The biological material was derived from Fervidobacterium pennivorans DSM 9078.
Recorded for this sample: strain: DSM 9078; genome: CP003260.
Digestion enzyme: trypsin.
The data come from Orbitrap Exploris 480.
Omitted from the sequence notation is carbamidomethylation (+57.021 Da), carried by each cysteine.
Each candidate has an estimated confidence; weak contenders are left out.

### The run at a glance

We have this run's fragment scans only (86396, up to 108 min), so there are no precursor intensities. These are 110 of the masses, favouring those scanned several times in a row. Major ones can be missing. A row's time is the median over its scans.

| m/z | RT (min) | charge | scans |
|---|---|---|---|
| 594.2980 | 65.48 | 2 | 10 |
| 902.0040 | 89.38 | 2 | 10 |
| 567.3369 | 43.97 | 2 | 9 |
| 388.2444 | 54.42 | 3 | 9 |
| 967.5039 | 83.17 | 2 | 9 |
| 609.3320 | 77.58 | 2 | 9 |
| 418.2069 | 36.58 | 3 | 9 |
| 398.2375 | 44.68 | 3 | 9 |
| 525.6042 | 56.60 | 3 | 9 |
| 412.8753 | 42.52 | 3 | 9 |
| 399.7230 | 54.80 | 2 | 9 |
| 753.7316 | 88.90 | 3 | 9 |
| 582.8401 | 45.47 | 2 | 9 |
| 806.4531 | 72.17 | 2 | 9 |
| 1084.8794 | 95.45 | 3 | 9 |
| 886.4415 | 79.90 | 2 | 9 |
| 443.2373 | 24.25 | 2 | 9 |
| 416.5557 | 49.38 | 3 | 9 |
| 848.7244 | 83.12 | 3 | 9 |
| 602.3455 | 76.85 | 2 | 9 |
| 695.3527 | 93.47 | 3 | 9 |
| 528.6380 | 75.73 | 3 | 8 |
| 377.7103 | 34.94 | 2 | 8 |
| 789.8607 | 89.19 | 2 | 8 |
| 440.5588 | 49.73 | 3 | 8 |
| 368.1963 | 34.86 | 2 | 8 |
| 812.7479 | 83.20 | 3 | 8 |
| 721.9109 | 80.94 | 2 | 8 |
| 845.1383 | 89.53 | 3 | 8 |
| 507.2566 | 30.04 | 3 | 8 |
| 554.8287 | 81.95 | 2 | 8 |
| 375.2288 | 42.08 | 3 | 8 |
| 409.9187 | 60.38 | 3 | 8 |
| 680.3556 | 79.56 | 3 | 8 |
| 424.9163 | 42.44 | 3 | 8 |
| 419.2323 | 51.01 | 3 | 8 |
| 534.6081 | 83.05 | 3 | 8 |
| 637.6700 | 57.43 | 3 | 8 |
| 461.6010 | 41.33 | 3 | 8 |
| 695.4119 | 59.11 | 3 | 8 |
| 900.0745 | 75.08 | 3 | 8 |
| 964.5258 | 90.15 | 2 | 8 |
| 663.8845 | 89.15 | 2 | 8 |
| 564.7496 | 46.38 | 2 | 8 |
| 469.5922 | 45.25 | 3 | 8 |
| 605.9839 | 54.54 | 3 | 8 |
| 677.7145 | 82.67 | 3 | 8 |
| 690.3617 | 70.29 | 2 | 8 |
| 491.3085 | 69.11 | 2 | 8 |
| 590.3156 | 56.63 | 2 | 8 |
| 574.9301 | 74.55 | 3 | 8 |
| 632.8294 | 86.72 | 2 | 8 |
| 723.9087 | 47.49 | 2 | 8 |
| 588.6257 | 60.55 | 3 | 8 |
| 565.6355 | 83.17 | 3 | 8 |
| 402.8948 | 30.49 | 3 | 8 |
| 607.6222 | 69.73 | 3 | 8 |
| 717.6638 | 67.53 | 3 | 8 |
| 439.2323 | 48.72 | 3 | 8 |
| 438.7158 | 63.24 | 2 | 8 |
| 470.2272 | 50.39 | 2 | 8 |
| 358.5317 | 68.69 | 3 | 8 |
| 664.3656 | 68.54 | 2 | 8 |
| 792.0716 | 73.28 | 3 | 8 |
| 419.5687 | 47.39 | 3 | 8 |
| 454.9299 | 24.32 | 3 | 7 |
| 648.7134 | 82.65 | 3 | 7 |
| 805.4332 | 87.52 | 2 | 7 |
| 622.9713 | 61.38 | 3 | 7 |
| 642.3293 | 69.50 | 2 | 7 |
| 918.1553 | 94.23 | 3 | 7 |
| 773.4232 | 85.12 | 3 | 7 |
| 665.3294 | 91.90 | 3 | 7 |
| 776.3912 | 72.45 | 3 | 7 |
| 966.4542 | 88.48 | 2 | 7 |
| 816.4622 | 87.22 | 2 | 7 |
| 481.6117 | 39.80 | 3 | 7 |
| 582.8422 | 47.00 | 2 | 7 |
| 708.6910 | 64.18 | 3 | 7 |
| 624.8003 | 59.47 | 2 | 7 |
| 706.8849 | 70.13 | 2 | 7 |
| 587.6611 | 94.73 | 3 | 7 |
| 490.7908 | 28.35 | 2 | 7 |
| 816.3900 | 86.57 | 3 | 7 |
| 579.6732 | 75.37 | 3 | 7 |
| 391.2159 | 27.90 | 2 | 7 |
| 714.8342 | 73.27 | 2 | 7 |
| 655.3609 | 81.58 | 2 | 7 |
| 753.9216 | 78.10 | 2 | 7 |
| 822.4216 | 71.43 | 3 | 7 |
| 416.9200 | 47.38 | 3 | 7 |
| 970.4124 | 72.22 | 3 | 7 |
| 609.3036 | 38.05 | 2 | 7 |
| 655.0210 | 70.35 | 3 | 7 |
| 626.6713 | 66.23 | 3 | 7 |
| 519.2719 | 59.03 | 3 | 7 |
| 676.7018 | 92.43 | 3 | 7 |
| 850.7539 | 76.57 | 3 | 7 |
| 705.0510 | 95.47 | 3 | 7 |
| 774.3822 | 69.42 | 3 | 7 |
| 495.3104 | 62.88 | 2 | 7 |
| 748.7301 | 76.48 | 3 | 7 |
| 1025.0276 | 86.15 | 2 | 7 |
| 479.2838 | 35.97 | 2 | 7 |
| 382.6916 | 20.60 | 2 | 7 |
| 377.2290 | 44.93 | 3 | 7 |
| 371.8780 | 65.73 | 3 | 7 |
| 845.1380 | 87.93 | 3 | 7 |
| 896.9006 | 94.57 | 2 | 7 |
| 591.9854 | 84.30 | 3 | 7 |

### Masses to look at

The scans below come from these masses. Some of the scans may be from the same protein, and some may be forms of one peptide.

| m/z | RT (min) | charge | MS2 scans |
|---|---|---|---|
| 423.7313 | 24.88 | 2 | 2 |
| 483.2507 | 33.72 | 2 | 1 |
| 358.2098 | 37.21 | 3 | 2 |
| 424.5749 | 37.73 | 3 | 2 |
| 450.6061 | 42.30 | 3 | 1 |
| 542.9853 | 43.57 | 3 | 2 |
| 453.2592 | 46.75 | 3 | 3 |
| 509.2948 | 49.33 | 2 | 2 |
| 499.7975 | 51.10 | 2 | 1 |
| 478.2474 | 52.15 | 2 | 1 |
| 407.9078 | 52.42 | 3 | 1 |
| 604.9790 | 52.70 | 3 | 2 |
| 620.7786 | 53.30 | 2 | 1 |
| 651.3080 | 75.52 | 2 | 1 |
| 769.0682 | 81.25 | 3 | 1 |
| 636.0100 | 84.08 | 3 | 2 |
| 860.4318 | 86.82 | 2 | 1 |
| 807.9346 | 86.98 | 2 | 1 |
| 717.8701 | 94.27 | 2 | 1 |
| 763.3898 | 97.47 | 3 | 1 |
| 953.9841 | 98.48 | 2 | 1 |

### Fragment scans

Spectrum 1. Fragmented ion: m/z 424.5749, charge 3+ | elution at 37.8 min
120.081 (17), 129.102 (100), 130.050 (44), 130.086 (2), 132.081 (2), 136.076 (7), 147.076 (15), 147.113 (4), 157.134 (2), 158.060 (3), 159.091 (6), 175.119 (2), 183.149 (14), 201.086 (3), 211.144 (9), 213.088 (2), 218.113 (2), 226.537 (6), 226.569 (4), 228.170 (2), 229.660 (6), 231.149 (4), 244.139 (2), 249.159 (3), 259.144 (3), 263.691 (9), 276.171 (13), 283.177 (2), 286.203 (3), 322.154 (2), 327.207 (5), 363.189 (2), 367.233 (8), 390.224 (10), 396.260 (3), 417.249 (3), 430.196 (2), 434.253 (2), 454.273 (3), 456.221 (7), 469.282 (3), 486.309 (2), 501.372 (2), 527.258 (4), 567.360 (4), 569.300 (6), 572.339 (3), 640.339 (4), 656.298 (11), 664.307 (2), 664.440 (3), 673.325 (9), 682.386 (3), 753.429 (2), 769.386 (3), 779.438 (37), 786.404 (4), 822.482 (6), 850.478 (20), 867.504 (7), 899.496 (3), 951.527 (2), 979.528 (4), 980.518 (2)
Annotation: 120.08: imm(F) | 130.05: y1-NH3 | 147.08: y1 | 201.09: y2-NH3 | 218.11: y2 | 259.14: b2-NH3 | 276.17: b2 | 430.20: y4 | 456.22: SRPD internal | 469.28: b4-NH3 | 486.31: b4 | 567.36: PLLSR internal | 656.30: y6-NH3 | 673.33: y6 | 769.39: y7-NH3 | 786.40: y7 | 899.50: y8 | 979.53: y9-NH3
What it could be: {"FKPLLSRPDAQ": 0.99}

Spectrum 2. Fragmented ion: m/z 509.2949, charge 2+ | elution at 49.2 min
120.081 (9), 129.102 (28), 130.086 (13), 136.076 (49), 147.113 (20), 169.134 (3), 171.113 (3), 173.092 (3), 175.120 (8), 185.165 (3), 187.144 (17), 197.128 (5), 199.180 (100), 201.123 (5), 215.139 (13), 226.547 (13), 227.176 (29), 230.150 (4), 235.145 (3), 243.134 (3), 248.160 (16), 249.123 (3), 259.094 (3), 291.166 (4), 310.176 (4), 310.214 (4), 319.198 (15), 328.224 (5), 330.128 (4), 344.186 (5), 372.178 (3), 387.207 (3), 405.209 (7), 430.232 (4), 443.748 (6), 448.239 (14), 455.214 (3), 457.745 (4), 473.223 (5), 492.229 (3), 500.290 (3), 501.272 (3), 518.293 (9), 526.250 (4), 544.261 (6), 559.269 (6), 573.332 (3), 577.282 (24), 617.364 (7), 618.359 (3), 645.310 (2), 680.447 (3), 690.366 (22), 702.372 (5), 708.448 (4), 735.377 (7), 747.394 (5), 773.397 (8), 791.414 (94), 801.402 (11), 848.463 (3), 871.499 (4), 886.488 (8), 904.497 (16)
Annotation: 129.10: y1-H2O | 130.09: y1-NH3 | 147.11: y1 | 173.09: AT internal | 187.14: LT-CO internal | 197.13: LT-H2O internal | 199.18: a2 | 215.14: LT internal | 227.18: b2 | 230.15: y2-H2O | 243.13: LE internal | 248.16: y2 | 259.09: EE internal | 310.21: b3-H2O | 319.20: y3 | 328.22: b3 | 330.13: EEA internal | 372.18: LEE internal | 387.21: y7-H2O(2+) | 430.23: y4-H2O | 443.75: y8-H2O(2+) | 448.24: y4 | 473.22: TLEE internal | 500.29: precursor-H2O(2+) | 559.27: y5-H2O | 577.28: y5 | 690.37: y6 | 773.40: y7-H2O | 791.41: y7 | 886.49: y8-H2O | 904.50: y8
What it could be: {"LLTLEEATK": 0.99}

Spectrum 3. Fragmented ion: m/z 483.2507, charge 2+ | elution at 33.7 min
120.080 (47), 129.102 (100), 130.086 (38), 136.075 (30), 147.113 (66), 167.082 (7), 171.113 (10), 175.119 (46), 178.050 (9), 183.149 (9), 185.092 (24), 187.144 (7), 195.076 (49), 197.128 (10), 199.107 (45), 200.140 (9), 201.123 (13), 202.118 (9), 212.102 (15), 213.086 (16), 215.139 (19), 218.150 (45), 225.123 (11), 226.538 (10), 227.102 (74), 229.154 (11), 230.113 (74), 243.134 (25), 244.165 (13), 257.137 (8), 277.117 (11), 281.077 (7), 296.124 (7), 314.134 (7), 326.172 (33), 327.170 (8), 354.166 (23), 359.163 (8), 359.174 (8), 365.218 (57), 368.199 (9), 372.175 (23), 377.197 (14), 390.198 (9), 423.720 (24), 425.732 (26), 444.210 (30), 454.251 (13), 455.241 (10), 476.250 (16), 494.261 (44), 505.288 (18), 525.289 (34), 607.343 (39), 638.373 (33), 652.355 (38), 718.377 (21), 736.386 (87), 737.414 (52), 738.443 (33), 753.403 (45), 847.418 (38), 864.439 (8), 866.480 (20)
Annotation: 120.08: imm(F) | 129.10: y1-H2O | 130.09: y1-NH3 | 147.11: y1 | 200.14: y2-H2O | 201.12: y2-NH3 | 202.12: a2 | 212.10: b2-H2O | 213.09: b2-NH3 | 218.15: y2 | 230.11: b2 | 354.17: EIE-H2O internal | 365.22: y3 | 372.18: EIE internal | 423.72: y7-H2O(2+) | 476.25: y4-H2O | 494.26: y4 | 607.34: y5 | 718.38: y6-H2O | 736.39: y6 | 847.42: y7-NH3 | 864.44: y7
What it could be: {"TQEIEFAK": 0.99}

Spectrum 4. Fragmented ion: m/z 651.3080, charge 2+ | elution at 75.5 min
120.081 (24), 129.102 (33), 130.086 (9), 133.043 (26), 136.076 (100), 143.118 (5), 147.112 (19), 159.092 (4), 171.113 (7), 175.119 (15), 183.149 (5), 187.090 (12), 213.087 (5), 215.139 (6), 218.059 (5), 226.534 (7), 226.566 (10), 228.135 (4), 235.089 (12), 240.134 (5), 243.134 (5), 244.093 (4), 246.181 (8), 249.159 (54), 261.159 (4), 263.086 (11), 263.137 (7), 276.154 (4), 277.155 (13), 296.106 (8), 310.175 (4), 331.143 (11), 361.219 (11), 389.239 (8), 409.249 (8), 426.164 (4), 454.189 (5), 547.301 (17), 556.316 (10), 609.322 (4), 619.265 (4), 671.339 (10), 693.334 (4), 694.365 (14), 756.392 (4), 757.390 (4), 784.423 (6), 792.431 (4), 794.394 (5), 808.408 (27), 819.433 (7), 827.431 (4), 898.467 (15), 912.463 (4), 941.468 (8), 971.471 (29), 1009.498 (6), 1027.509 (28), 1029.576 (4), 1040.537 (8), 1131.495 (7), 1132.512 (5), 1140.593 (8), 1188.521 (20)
Annotation: 120.08: imm(F) | 133.04: imm(C(cam)) | 136.08: imm(Y) | 143.12: a2 | 159.09: imm(W) | 171.11: b2 | 175.12: y1 | 331.14: b3 | 361.22: y3 | 547.30: y4 | 694.37: y5 | 808.41: y6 | 971.47: y7 | 1131.50: y8 | 1188.52: y9
What it could be: {"LGCYNFWSVR": 0.99}
Probable co-eluting peptide: MMVNAFAEVYK (2+), giving 147.11: y1 | 263.09: b2 | 310.18: y2 | 609.32: y5 | 756.39: y6 | 827.43: y7 | 941.47: y8 | 1040.54: y9

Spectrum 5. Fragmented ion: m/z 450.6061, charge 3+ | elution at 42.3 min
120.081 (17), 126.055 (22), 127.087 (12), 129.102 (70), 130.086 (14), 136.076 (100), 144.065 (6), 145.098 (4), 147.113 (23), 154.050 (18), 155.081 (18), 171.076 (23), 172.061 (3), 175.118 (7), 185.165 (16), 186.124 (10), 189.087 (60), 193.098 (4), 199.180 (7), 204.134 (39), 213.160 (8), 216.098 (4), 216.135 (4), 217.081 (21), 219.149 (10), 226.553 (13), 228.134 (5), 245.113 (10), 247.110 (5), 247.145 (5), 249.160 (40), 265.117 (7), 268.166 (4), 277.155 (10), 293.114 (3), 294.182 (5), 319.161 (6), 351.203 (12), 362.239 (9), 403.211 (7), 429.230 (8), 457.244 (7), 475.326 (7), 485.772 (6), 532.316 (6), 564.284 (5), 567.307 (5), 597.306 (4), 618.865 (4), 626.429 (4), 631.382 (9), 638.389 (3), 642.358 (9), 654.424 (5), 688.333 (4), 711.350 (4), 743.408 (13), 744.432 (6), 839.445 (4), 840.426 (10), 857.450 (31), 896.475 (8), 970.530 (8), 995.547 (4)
Annotation: 129.10: y1-H2O | 130.09: y1-NH3 | 136.08: imm(Y) | 147.11: y1 | 362.24: y3 | 475.33: y4 | 618.87: y10(2+) | 638.39: y5 | 896.48: y7 | 995.55: y8
What it could be: {"IKLVEEYLSKK": 0.99}
Probable co-eluting peptide: SEYLNTGKYFK (3+), giving 217.08: b2 | 294.18: y2 | 457.24: y3 | 642.36: y5 | 743.41: y6 | 857.45: y7

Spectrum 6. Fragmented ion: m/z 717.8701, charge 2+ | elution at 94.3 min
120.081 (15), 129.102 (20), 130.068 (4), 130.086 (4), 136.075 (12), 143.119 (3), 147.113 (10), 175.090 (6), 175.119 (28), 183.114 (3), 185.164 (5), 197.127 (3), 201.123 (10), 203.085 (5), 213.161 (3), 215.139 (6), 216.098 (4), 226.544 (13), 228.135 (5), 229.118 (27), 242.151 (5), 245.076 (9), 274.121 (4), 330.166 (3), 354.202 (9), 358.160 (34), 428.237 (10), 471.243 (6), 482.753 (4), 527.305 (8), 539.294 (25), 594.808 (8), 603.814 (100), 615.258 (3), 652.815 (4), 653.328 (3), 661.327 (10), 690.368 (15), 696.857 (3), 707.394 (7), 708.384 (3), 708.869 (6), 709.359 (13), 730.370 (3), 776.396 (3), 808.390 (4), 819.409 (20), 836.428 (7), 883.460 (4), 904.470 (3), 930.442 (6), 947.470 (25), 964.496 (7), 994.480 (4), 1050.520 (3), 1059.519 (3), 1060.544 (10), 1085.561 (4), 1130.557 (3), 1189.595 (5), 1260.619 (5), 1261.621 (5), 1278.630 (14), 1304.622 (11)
Annotation: 136.08: imm(Y) | 175.12: y1 | 201.12: a2 | 229.12: b2 | 242.15: LQ internal | 245.08: DE internal | 330.17: a3 | 354.20: y5(2+) | 358.16: b3 | 428.24: y3-NH3 | 471.24: b4 | 482.75: y7(2+) | 527.31: y4-NH3 | 539.29: y8(2+) | 594.81: y9-H2O(2+) | 603.81: y9(2+) | 652.82: y10-NH3(2+) | 661.33: y10(2+) | 690.37: y5-NH3 | 707.39: y5 | 708.87: precursor-H2O(2+) | 709.36: precursor-NH3(2+) | 819.41: y6-NH3 | 836.43: y6 | 947.47: y7-NH3 | 964.50: y7 | 1060.54: y8-NH3 | 1189.60: y9-NH3 | 1260.62: b10 | 1261.62: b10 isotope | 1304.62: y10-NH3
What it could be: {"IDELQEYVNRR": 0.99}

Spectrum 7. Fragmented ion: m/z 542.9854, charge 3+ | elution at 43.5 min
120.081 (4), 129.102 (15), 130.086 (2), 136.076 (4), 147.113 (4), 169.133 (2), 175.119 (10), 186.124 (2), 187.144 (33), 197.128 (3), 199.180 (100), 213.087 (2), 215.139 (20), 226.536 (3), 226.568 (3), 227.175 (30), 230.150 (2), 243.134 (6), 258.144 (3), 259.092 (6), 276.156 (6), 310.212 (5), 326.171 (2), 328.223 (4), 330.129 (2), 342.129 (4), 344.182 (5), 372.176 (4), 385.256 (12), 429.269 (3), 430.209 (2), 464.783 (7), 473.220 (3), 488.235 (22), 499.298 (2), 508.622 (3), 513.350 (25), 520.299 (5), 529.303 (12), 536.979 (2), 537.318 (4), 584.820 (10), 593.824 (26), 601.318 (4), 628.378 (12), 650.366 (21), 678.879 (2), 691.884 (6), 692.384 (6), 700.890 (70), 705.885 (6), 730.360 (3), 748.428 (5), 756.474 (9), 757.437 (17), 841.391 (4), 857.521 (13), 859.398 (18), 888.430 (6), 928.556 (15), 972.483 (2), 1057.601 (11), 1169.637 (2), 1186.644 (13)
Relative to scan 2, this peptide measures about 609.36 Da heavier. Shared peaks include that scan's b2 and b3. Shifted by that mass: that scan's y1 to 756.47 (y6 here), y2 to 857.52 (y7 here), y3 to 928.56 (y8 here), y4 to 1057.60 (y9 here), y5 to 1186.64 (y10 here).
Annotation: 175.12: y1 | 187.14: LT-CO internal | 197.13: LT-H2O internal | 199.18: a2 | 215.14: LT internal | 227.18: b2 | 230.15: TK internal | 243.13: LE internal | 259.09: EE internal | 310.21: b3-H2O | 326.17: TLE-H2O internal | 328.22: b3 | 330.13: EEA internal | 344.18: TLE internal | 372.18: LEE internal | 385.26: y3 | 464.78: y8(2+) | 513.35: y4 | 520.30: y9-H2O(2+) | 529.30: y9(2+) | 536.98: precursor-H2O(3+) | 537.32: precursor-H2O(3+) isotope | 584.82: y10-H2O(2+) | 593.82: y10(2+) | 628.38: y5 | 650.37: y11(2+) | 691.88: y12-H2O(2+) | 692.38: y12-NH3(2+) | 700.89: y12(2+) | 748.43: y13-H2O(2+) | 756.47: y6 | 757.44: y13(2+) | 857.52: y7 | 928.56: y8 | 1057.60: y9 | 1186.64: y10
What it could be: {"LLTLEEATKDKPIR": 0.99}

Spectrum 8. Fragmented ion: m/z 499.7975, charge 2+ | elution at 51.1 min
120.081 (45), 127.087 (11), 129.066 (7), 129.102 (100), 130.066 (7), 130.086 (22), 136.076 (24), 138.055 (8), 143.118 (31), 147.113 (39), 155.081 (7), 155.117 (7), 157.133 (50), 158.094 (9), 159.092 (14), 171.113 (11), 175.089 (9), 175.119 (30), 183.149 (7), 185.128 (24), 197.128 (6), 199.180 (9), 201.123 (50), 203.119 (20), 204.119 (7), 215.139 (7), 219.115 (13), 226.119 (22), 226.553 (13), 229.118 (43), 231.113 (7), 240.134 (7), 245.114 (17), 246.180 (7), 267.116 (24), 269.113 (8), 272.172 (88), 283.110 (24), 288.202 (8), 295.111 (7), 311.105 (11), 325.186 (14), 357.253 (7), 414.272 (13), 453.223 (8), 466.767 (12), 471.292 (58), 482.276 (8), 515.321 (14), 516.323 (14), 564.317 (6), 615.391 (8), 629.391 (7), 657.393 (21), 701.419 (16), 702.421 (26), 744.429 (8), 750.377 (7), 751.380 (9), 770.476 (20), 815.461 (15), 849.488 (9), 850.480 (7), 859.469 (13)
Annotation: 129.10: y1-H2O | 130.09: y1-NH3 | 147.11: y1 | 201.12: a2 | 229.12: b2 | 246.18: y2 | 325.19: VPQ internal | 471.29: y4 | 657.39: y6 | 770.48: y7
What it could be: {"VEISVPQVK": 0.99}

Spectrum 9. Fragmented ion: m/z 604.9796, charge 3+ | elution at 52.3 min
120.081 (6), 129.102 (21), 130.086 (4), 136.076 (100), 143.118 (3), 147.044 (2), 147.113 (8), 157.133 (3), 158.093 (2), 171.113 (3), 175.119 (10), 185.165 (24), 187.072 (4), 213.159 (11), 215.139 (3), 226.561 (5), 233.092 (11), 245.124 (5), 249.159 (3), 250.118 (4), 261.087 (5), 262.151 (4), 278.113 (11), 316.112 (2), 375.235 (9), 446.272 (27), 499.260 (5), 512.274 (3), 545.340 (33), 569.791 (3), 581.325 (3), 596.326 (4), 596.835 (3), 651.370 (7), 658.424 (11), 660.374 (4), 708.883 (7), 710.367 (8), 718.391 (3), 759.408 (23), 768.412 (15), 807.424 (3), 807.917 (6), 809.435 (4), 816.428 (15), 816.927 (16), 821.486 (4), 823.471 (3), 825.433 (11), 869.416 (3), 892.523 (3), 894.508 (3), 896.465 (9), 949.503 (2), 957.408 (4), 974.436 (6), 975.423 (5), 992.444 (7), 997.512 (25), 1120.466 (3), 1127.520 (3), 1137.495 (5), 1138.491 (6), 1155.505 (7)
Annotation: -
What it could be: none found

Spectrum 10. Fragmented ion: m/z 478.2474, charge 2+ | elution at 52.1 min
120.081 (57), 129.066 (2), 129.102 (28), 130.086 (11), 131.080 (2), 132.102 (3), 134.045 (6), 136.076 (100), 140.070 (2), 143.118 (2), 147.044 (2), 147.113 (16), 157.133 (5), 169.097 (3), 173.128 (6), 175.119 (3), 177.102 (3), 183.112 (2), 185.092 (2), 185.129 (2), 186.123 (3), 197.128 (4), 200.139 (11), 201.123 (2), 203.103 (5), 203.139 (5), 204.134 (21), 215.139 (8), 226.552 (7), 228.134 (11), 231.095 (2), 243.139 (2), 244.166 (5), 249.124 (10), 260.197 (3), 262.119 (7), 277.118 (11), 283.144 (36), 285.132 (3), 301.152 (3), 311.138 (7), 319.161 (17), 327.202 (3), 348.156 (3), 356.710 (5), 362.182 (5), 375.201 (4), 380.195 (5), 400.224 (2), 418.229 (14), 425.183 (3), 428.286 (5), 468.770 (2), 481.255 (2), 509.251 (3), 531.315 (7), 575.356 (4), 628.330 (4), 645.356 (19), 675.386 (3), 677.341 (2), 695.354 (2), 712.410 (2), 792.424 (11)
Annotation: 120.08: imm(F) | 129.10: y1-H2O | 130.09: y1-NH3 | 136.08: imm(Y) | 147.11: y1 | 186.12: y2-H2O | 200.14: NI-CO internal | 204.13: y2 | 228.13: NI internal | 262.12: FN internal | 283.14: a2 | 301.15: y3-H2O | 311.14: b2 | 319.16: y3 | 327.20: NIV internal | 375.20: FNI internal | 418.23: y4 | 425.18: b3 | 531.32: y5 | 628.33: y6-NH3 | 645.36: y6 | 792.42: y7
What it could be: {"YFNIVDGK": 0.99}

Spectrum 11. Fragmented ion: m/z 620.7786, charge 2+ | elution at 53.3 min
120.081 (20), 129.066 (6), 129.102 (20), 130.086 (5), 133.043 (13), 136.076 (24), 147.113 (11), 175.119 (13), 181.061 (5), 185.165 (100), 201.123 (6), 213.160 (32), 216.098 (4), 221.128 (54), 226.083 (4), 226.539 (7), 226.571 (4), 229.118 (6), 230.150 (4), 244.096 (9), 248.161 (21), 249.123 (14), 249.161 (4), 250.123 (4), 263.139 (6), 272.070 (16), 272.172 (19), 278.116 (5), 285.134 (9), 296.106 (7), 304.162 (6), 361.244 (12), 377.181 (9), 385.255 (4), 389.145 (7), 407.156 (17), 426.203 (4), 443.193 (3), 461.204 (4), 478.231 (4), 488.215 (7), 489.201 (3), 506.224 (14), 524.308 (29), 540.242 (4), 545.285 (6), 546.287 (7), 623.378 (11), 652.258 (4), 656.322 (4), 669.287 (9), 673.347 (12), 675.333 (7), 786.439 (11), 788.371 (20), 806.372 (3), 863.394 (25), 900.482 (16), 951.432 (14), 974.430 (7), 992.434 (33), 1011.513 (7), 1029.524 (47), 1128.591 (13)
Annotation: 120.08: imm(F) | 175.12: y1 | 221.13: a2 | 249.12: b2 | 304.16: y2 | 546.29: y4 | 675.33: y5 | 806.37: y6 | 863.39: y7 | 974.43: y8-H2O | 992.43: y8
What it could be: {"TFEGMELEER": 0.99}
Probable co-eluting peptide: IVENYVYITK (2+), giving 147.11: y1 | 213.16: b2 | 248.16: y2 | 361.24: y3 | 524.31: y4 | 623.38: y5 | 786.44: y6 | 900.48: y7 | 1029.52: y8 | 1128.59: y9

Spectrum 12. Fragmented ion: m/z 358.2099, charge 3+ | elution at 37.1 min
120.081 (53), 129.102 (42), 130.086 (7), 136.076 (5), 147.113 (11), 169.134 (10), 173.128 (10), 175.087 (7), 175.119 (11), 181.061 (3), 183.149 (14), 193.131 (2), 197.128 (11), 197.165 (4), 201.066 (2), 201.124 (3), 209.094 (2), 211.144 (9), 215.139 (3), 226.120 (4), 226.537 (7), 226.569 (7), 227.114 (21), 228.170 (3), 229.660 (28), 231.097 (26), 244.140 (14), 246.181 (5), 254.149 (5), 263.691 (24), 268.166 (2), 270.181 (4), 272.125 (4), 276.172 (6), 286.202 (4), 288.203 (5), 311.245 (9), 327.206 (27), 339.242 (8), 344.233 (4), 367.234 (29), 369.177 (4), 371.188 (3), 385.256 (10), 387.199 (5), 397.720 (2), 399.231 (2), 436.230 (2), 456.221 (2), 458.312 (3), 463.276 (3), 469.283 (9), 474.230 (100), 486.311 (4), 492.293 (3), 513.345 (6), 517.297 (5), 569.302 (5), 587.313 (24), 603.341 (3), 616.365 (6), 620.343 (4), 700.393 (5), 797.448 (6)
Compared with scan 1, this peptide measures about 199.10 Da lighter. The peaks in common include scan 1's b2 and b4. Shifted by that mass: scan 1's y4 to 231.10 (y2 here), y6 to 474.23 (y4 here), y7 to 587.31 (y5 here), y8 to 700.39 (y6 here).
Annotation: 120.08: imm(F) | 231.10: y2 | 276.17: b2 | 339.24: KPL internal | 387.20: y3 | 399.23: y7(2+) | 456.22: y4-H2O | 458.31: a4 | 463.28: y8(2+) | 469.28: b4-NH3 | 474.23: y4 | 486.31: b4 | 569.30: y5-H2O | 587.31: y5 | 700.39: y6 | 797.45: y7
What it could be: {"FKPLLSRPD": 0.99}

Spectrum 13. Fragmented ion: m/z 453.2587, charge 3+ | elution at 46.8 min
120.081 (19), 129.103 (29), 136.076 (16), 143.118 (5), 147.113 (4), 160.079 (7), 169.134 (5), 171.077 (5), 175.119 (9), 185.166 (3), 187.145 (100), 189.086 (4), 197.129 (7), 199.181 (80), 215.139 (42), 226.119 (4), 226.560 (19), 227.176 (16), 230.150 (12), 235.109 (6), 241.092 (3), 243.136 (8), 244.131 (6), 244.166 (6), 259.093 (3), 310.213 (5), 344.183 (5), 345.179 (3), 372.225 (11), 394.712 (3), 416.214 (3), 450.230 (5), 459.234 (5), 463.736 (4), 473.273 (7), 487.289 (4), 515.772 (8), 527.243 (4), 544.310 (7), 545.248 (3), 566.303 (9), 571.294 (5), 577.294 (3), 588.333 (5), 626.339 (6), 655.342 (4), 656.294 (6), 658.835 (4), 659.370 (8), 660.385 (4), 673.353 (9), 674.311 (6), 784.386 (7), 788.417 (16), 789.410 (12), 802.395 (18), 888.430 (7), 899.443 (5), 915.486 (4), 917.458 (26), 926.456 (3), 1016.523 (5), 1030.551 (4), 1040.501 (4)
Compared with scan 7, this peptide measures about 269.18 Da lighter. Recurring here: scan 7's b2. Moved by the same mass: scan 7's y4 to 244.17 (y2 here), y6 to 487.29 (y4 here), y7 to 588.33 (y5 here), y8 to 659.37 (y6 here), y9 to 788.42 (y7 here).
Annotation: 199.18: a2 | 227.18: b2 | 244.17: y2 | 310.21: b3-H2O | 344.18: TLE internal | 345.18: TKD internal | 372.23: KDK internal | 394.71: y7(2+) | 416.21: ATKD internal | 450.23: y8-H2O(2+) | 459.23: y8(2+) | 473.27: TKDK internal | 487.29: y4 | 515.77: y9(2+) | 566.30: y10(2+) | 588.33: y5 | 659.37: y6 | 788.42: y7 | 899.44: y8-H2O | 917.46: y8 | 1030.55: y9
What it could be: {"LLTLEEATKDKP": 0.99}

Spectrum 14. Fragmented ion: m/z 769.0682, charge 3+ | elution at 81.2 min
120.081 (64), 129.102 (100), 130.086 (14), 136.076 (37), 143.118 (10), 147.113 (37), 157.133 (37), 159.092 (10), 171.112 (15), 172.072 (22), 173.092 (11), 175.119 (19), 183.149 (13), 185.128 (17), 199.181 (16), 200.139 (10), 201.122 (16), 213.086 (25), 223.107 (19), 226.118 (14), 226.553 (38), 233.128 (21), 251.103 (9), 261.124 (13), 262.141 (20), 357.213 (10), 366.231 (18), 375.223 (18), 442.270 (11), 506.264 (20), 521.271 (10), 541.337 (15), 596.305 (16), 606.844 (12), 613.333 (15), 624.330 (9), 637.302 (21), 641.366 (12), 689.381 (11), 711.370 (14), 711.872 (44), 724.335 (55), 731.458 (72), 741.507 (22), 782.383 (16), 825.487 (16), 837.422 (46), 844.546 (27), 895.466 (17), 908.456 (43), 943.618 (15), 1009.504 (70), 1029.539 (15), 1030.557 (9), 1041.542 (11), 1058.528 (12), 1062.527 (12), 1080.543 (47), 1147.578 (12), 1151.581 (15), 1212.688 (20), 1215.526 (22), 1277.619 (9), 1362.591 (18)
Annotation: 129.10: y1-H2O | 130.09: y1-NH3 | 147.11: y1 | 157.13: a2 | 185.13: b2 | 262.14: y2 | 357.21: y3-H2O | 375.22: y3 | 442.27: b4 | 506.26: y4 | 541.34: b5 | 613.33: b13(2+) | 637.30: y5 | 724.34: y6 | 825.49: b8 | 837.42: y7 | 908.46: y8 | 1009.50: y9 | 1062.53: y10-H2O | 1080.54: y10 | 1151.58: y11
What it could be: {"AIKEVGNIGTGNAATALSMMLDK": 0.99}

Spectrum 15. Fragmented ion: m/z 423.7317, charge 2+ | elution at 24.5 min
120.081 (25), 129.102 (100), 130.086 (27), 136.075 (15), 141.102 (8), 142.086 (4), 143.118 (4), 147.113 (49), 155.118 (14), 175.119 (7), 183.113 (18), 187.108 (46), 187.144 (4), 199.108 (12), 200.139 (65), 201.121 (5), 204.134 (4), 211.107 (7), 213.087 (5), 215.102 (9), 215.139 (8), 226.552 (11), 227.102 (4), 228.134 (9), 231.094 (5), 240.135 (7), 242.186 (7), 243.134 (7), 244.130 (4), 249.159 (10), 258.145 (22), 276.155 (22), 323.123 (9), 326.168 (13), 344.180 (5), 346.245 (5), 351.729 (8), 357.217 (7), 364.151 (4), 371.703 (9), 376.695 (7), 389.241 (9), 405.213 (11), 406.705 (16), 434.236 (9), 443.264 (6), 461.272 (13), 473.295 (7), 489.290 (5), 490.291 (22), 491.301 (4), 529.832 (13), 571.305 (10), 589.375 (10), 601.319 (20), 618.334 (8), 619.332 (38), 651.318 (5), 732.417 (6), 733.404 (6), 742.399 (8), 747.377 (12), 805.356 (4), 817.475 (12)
Annotation: 129.10: y1-H2O | 130.09: y1-NH3 | 147.11: y1 | 200.14: a2 | 211.11: b2-NH3 | 228.13: b2 | 258.15: y2-H2O | 276.16: y2 | 344.18: LTE internal | 389.24: y3 | 571.31: b5 | 601.32: y5-H2O | 619.33: y5 | 732.42: y6
What it could be: {"NLTEIEK": 0.75}

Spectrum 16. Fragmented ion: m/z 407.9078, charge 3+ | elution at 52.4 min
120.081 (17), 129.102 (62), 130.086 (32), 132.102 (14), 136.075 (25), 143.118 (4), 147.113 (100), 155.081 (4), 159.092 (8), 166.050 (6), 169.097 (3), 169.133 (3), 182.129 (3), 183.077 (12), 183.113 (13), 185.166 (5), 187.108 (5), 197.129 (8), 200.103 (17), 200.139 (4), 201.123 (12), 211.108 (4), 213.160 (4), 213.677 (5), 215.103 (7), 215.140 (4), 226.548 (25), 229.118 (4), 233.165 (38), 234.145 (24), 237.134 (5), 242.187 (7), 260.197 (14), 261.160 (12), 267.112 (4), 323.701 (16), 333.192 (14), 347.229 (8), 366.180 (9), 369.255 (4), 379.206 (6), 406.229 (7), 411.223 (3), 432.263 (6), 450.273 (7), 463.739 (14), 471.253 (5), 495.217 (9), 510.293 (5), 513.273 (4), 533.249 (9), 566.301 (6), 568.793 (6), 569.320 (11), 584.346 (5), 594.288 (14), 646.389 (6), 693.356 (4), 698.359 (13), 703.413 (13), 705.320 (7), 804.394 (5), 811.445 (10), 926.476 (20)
Against scan 5, the neutral mass is about 128.09 Da lighter. Shared peaks include scan 5's y1. Moved by the same mass: scan 5's y3 to 234.15 (y2 here), y4 to 347.23 (y3 here), y5 to 510.29 (y4 here).
Annotation: 129.10: y1-H2O | 130.09: y1-NH3 | 136.08: imm(Y) | 147.11: y1 | 169.13: b3-H2O(2+) | 234.15: y2 | 242.19: b2 | 347.23: y3 | 510.29: y4
What it could be: {"IKLVEEYLSK": 0.99}
Probable co-eluting peptide: AQVDLEHVWK (3+), giving 200.10: b2 | 333.19: y2 | 432.26: y3 | 569.32: y4 | 698.36: y5 | 811.45: y6 | 926.48: y7

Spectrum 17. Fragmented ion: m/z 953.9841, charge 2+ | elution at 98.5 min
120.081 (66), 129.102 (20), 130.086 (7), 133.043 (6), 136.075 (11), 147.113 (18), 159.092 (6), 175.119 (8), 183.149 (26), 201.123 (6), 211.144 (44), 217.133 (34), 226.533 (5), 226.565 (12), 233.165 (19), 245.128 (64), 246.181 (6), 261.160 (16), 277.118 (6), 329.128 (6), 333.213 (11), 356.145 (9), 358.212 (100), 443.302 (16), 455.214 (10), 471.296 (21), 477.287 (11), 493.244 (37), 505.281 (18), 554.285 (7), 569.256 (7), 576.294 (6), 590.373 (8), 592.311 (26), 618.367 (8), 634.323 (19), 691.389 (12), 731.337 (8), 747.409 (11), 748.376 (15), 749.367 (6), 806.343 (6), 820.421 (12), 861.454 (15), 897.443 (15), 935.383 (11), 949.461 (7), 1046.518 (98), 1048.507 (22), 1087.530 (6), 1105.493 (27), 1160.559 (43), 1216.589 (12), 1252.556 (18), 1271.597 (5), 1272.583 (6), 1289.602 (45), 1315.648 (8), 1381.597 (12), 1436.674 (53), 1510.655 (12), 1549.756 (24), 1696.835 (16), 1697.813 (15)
Annotation: 120.08: imm(F) | 129.10: y1-H2O | 130.09: y1-NH3 | 133.04: imm(C(cam)) | 147.11: y1 | 183.15: a2 | 211.14: b2 | 217.13: PF-CO internal | 233.17: FL-CO internal | 245.13: PF internal | 246.18: y2 | 261.16: FL internal | 277.12: FE internal | 333.21: y3 | 356.15: PEE internal | 358.21: b3 | 443.30: a4 | 455.21: PEEV internal | 471.30: b4 | 493.24: y4 | 505.28: PFLF internal | 554.29: PEEVV internal | 590.37: a5 | 592.31: y5 | 618.37: b5 | 634.32: PFLFE internal | 747.41: b6 | 820.42: y7 | 861.45: b7 | 897.44: y15(2+) | 949.46: y8 | 1046.52: y9 | 1160.56: y10 | 1216.59: b10 | 1271.60: y11-H2O | 1272.58: y11-NH3 | 1289.60: y11 | 1315.65: b11 | 1436.67: y12 | 1549.76: y13 | 1696.84: y14
What it could be: {"IPFLFENPEEVVCSVK": 0.99}

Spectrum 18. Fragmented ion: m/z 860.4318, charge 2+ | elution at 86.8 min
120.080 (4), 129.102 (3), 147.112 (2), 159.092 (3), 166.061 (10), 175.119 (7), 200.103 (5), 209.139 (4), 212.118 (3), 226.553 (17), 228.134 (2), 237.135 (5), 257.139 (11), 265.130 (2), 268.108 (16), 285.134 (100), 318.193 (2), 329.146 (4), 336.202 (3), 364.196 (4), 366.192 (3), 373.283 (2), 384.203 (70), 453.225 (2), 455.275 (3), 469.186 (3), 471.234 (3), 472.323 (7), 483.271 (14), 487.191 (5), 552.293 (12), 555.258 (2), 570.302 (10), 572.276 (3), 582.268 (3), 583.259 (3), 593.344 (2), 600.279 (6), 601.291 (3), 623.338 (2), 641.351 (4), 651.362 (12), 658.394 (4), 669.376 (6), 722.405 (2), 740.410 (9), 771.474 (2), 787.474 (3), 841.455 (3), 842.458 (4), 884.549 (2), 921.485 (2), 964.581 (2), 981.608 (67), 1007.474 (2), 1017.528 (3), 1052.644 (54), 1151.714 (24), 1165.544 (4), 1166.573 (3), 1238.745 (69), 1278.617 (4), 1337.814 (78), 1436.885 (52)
Annotation: 175.12: y1 | 200.10: b2 | 329.15: b3 | 921.49: y7 | 1165.54: y9 | 1278.62: y10
What it could be: {"AQEIIDELQEYVNR": 0.30}

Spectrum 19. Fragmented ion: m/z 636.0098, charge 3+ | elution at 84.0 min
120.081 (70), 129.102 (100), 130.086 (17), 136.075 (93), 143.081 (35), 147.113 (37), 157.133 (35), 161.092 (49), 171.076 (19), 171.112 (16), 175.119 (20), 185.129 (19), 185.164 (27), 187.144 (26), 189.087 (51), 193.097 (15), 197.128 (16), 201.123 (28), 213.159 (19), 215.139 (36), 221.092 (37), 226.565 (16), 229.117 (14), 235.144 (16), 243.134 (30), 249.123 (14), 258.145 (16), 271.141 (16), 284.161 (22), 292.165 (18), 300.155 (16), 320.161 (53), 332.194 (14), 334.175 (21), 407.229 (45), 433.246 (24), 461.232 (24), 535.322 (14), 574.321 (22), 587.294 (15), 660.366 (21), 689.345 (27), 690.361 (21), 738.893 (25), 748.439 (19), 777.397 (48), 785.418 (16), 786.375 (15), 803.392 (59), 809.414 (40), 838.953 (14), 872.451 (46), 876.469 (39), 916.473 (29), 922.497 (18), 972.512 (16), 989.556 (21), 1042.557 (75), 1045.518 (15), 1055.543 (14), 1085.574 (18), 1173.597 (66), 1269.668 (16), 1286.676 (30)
Annotation: 129.10: y1-H2O | 130.09: y1-NH3 | 136.08: imm(Y) | 147.11: y1 | 201.12: y2-NH3 | 292.17: b2 | 332.19: y3 | 461.23: y4 | 574.32: y5 | 689.35: y6 | 803.39: y7 | 916.47: y8 | 1045.52: y9
What it could be: {"YKTLIELELNDIENAK": 0.99}

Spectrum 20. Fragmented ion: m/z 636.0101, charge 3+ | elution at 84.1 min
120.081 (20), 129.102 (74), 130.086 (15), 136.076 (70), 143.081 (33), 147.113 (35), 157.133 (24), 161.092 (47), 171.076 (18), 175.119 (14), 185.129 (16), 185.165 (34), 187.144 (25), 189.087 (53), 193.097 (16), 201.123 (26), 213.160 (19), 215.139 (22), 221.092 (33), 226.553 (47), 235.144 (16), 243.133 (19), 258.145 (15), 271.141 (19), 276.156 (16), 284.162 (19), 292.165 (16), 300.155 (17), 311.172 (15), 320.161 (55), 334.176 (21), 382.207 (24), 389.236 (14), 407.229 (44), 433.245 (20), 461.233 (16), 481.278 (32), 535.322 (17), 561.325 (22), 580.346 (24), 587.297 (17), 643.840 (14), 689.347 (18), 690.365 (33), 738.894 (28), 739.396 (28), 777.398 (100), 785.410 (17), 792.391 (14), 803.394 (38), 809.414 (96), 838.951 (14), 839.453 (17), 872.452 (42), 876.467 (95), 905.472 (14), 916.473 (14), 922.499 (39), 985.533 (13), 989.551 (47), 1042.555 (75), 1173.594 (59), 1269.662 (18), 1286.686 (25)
Same precursor as scan 19 and at about the same time. Shared peaks include scan 19's b2, y1, y4, y6, y7 and y8.
Annotation: 129.10: y1-H2O | 130.09: y1-NH3 | 136.08: imm(Y) | 147.11: y1 | 201.12: y2-NH3 | 292.17: b2 | 461.23: y4 | 689.35: y6 | 803.39: y7 | 916.47: y8
What it could be: {"YKTLIELELNDIENAK": 0.90}

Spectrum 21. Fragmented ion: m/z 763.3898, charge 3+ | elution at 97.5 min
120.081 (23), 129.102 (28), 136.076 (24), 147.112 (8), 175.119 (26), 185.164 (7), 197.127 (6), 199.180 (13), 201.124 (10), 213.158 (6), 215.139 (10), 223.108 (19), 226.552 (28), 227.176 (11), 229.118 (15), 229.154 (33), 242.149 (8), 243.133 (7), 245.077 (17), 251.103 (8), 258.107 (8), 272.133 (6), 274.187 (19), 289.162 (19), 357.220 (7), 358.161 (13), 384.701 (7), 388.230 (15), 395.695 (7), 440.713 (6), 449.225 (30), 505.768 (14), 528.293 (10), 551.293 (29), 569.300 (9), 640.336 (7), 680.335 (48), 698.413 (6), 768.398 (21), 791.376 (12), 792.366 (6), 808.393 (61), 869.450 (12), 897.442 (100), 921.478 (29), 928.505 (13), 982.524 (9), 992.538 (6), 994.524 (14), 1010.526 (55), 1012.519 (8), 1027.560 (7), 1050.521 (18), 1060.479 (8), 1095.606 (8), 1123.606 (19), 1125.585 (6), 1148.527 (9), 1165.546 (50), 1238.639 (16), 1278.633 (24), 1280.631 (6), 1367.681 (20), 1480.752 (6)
Annotation: 136.08: imm(Y) | 175.12: y1 | 199.18: II-CO internal | 201.12: b2 | 215.14: EI-CO internal | 227.18: II internal | 229.12: ID internal | 242.15: LQ internal | 243.13: EI internal | 245.08: DE internal | 258.11: QE internal | 272.13: y2-NH3 | 289.16: y2 | 357.22: b3 | 358.16: IDE internal | 384.70: b7(2+) | 388.23: y3 | 395.70: y6-H2O(2+) | 440.71: b8-NH3(2+) | 449.23: b8(2+) | 505.77: b9(2+) | 551.29: y4 | 569.30: b5 | 640.34: b6 | 680.34: y5 | 768.40: b7 | 808.39: y6 | 869.45: a8 | 897.44: b8 | 921.48: y7 | 982.52: a9 | 1010.53: b9 | 1050.52: y8 | 1123.61: b10 | 1148.53: y9-NH3 | 1165.55: y9 | 1238.64: b11 | 1278.63: y10 | 1367.68: b12 | 1480.75: b13
What it could be: {"LSRPDAQEIIDELQEYVNR": 0.99}

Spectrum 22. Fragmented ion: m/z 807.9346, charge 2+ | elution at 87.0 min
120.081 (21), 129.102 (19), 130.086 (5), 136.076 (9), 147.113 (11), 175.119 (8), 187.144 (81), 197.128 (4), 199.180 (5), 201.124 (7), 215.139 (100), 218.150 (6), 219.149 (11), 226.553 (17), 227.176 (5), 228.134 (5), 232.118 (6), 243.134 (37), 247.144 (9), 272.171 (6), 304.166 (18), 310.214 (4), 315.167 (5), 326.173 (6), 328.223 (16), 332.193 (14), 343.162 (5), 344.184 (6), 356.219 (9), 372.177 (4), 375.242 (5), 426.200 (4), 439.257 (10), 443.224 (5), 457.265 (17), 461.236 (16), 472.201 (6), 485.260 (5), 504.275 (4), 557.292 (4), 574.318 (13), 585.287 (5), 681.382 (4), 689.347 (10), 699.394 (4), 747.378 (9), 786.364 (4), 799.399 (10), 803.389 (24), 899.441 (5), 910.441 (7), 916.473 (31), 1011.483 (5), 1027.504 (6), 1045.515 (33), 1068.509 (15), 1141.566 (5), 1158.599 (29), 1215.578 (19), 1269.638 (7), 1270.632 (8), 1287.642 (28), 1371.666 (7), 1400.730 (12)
Against scan 19, the neutral mass is about 291.15 Da lighter. Recurring here: that scan's y1, y3, y4, y5, y6, y7, y8 and y9.
Annotation: 129.10: y1-H2O | 130.09: y1-NH3 | 147.11: y1 | 187.14: a2 | 197.13: b2-H2O | 199.18: LI-CO internal | 201.12: y2-NH3 | 215.14: b2 | 218.15: y2 | 227.18: LI internal | 228.13: LN internal | 243.13: IE internal | 310.21: b3-H2O | 315.17: y3-NH3 | 328.22: b3 | 332.19: y3 | 343.16: LND internal | 356.22: LIE internal | 372.18: ELE internal | 439.26: b4-H2O | 443.22: y4-H2O | 457.27: b4 | 461.24: y4 | 472.20: ELND internal | 485.26: IELE internal | 557.29: y5-NH3 | 574.32: y5 | 681.38: b6-H2O | 689.35: y6 | 699.39: b6 | 786.36: y7-NH3 | 803.39: y7 | 899.44: y8-NH3 | 916.47: y8 | 1027.50: y9-H2O | 1045.52: y9 | 1141.57: y10-NH3 | 1158.60: y10 | 1269.64: y11-H2O | 1270.63: y11-H2O isotope | 1287.64: y11 | 1400.73: y12
What it could be: {"TLIELELNDIENAK": 0.99}

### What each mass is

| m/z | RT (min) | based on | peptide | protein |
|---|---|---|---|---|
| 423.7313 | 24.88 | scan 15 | NLTEIEK (uncertain) | a variant or close relative of Methylase of chemotaxis methyl-accepting protein (H9UD10), if the peptide is right |
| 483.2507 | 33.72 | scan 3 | TQEIEFAK | Methylase of chemotaxis methyl-accepting protein (H9UD10) |
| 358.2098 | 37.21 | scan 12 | FKPLLSRPD | 2-oxoacid:ferredoxin oxidoreductase, beta subunit (H9UCP5) |
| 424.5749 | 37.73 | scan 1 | FKPLLSRPDAQ | 2-oxoacid:ferredoxin oxidoreductase, beta subunit (H9UCP5) |
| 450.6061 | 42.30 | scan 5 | IKLVEEYLSKK | Methylase of chemotaxis methyl-accepting protein (H9UD10) |
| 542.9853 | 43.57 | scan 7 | LLTLEEATKDKPIR | 2-oxoacid:ferredoxin oxidoreductase, beta subunit (H9UCP5) |
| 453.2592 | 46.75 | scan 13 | LLTLEEATKDKP | 2-oxoacid:ferredoxin oxidoreductase, beta subunit (H9UCP5) |
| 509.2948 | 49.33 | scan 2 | LLTLEEATK | 2-oxoacid:ferredoxin oxidoreductase, beta subunit (H9UCP5) |
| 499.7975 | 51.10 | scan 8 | VEISVPQVK | Chemotaxis protein CheC, inhibitor of MCP methylation (H9U9Y8) |
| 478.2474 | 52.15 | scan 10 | YFNIVDGK | Methylase of chemotaxis methyl-accepting protein (H9UD10) |
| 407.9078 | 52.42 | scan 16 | IKLVEEYLSK | Methylase of chemotaxis methyl-accepting protein (H9UD10) |
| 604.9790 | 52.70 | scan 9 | unassigned | - |
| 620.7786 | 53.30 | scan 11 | TFEGMELEER | Methylase of chemotaxis methyl-accepting protein (H9UD10) |
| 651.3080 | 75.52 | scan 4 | LGCYNFWSVR | Methylase of chemotaxis methyl-accepting protein (H9UD10) |
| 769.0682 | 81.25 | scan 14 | AIKEVGNIGTGNAATALSMMLDK | Chemotaxis protein CheC, inhibitor of MCP methylation (H9U9Y8) |
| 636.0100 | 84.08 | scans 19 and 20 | YKTLIELELNDIENAK | Methylase of chemotaxis methyl-accepting protein (H9UD10) |
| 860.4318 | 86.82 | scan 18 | AQEIIDELQEYVNR (only a guess) | 2-oxoacid:ferredoxin oxidoreductase, beta subunit (H9UCP5), if the peptide is right |
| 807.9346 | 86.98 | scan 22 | TLIELELNDIENAK | Methylase of chemotaxis methyl-accepting protein (H9UD10) |
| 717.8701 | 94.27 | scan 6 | IDELQEYVNRR | 2-oxoacid:ferredoxin oxidoreductase, beta subunit (H9UCP5) |
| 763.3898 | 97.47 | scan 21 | LSRPDAQEIIDELQEYVNR | 2-oxoacid:ferredoxin oxidoreductase, beta subunit (H9UCP5) |
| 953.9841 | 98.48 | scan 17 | IPFLFENPEEVVCSVK | Chemotaxis protein CheC, inhibitor of MCP methylation (H9U9Y8) |

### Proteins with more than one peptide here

- Scans 1, 2, 6, 7, 12, 13 and 21: 7 peptides of 2-oxoacid:ferredoxin oxidoreductase, beta subunit (Ferpe_1200, H9UCP5). These scans cover residues 284-307 and 311-324 of its 324 residues. Scan 18 may belong here too.
- Scans 3, 4, 5, 10, 11, 16, 19, 20 and 22: 8 peptides of Methylase of chemotaxis methyl-accepting protein (Ferpe_1326, H9UD10). These scans cover residues 134-143, 153-160, 287-294, 299-319 and 344-359 of its 390 residues. Scan 15 may belong here too.
- Scans 8, 14 and 17: 3 peptides of Chemotaxis protein CheC, inhibitor of MCP methylation (Ferpe_0180, H9U9Y8). These scans cover residues 12-34, 36-44 and 51-66 of its 204 residues.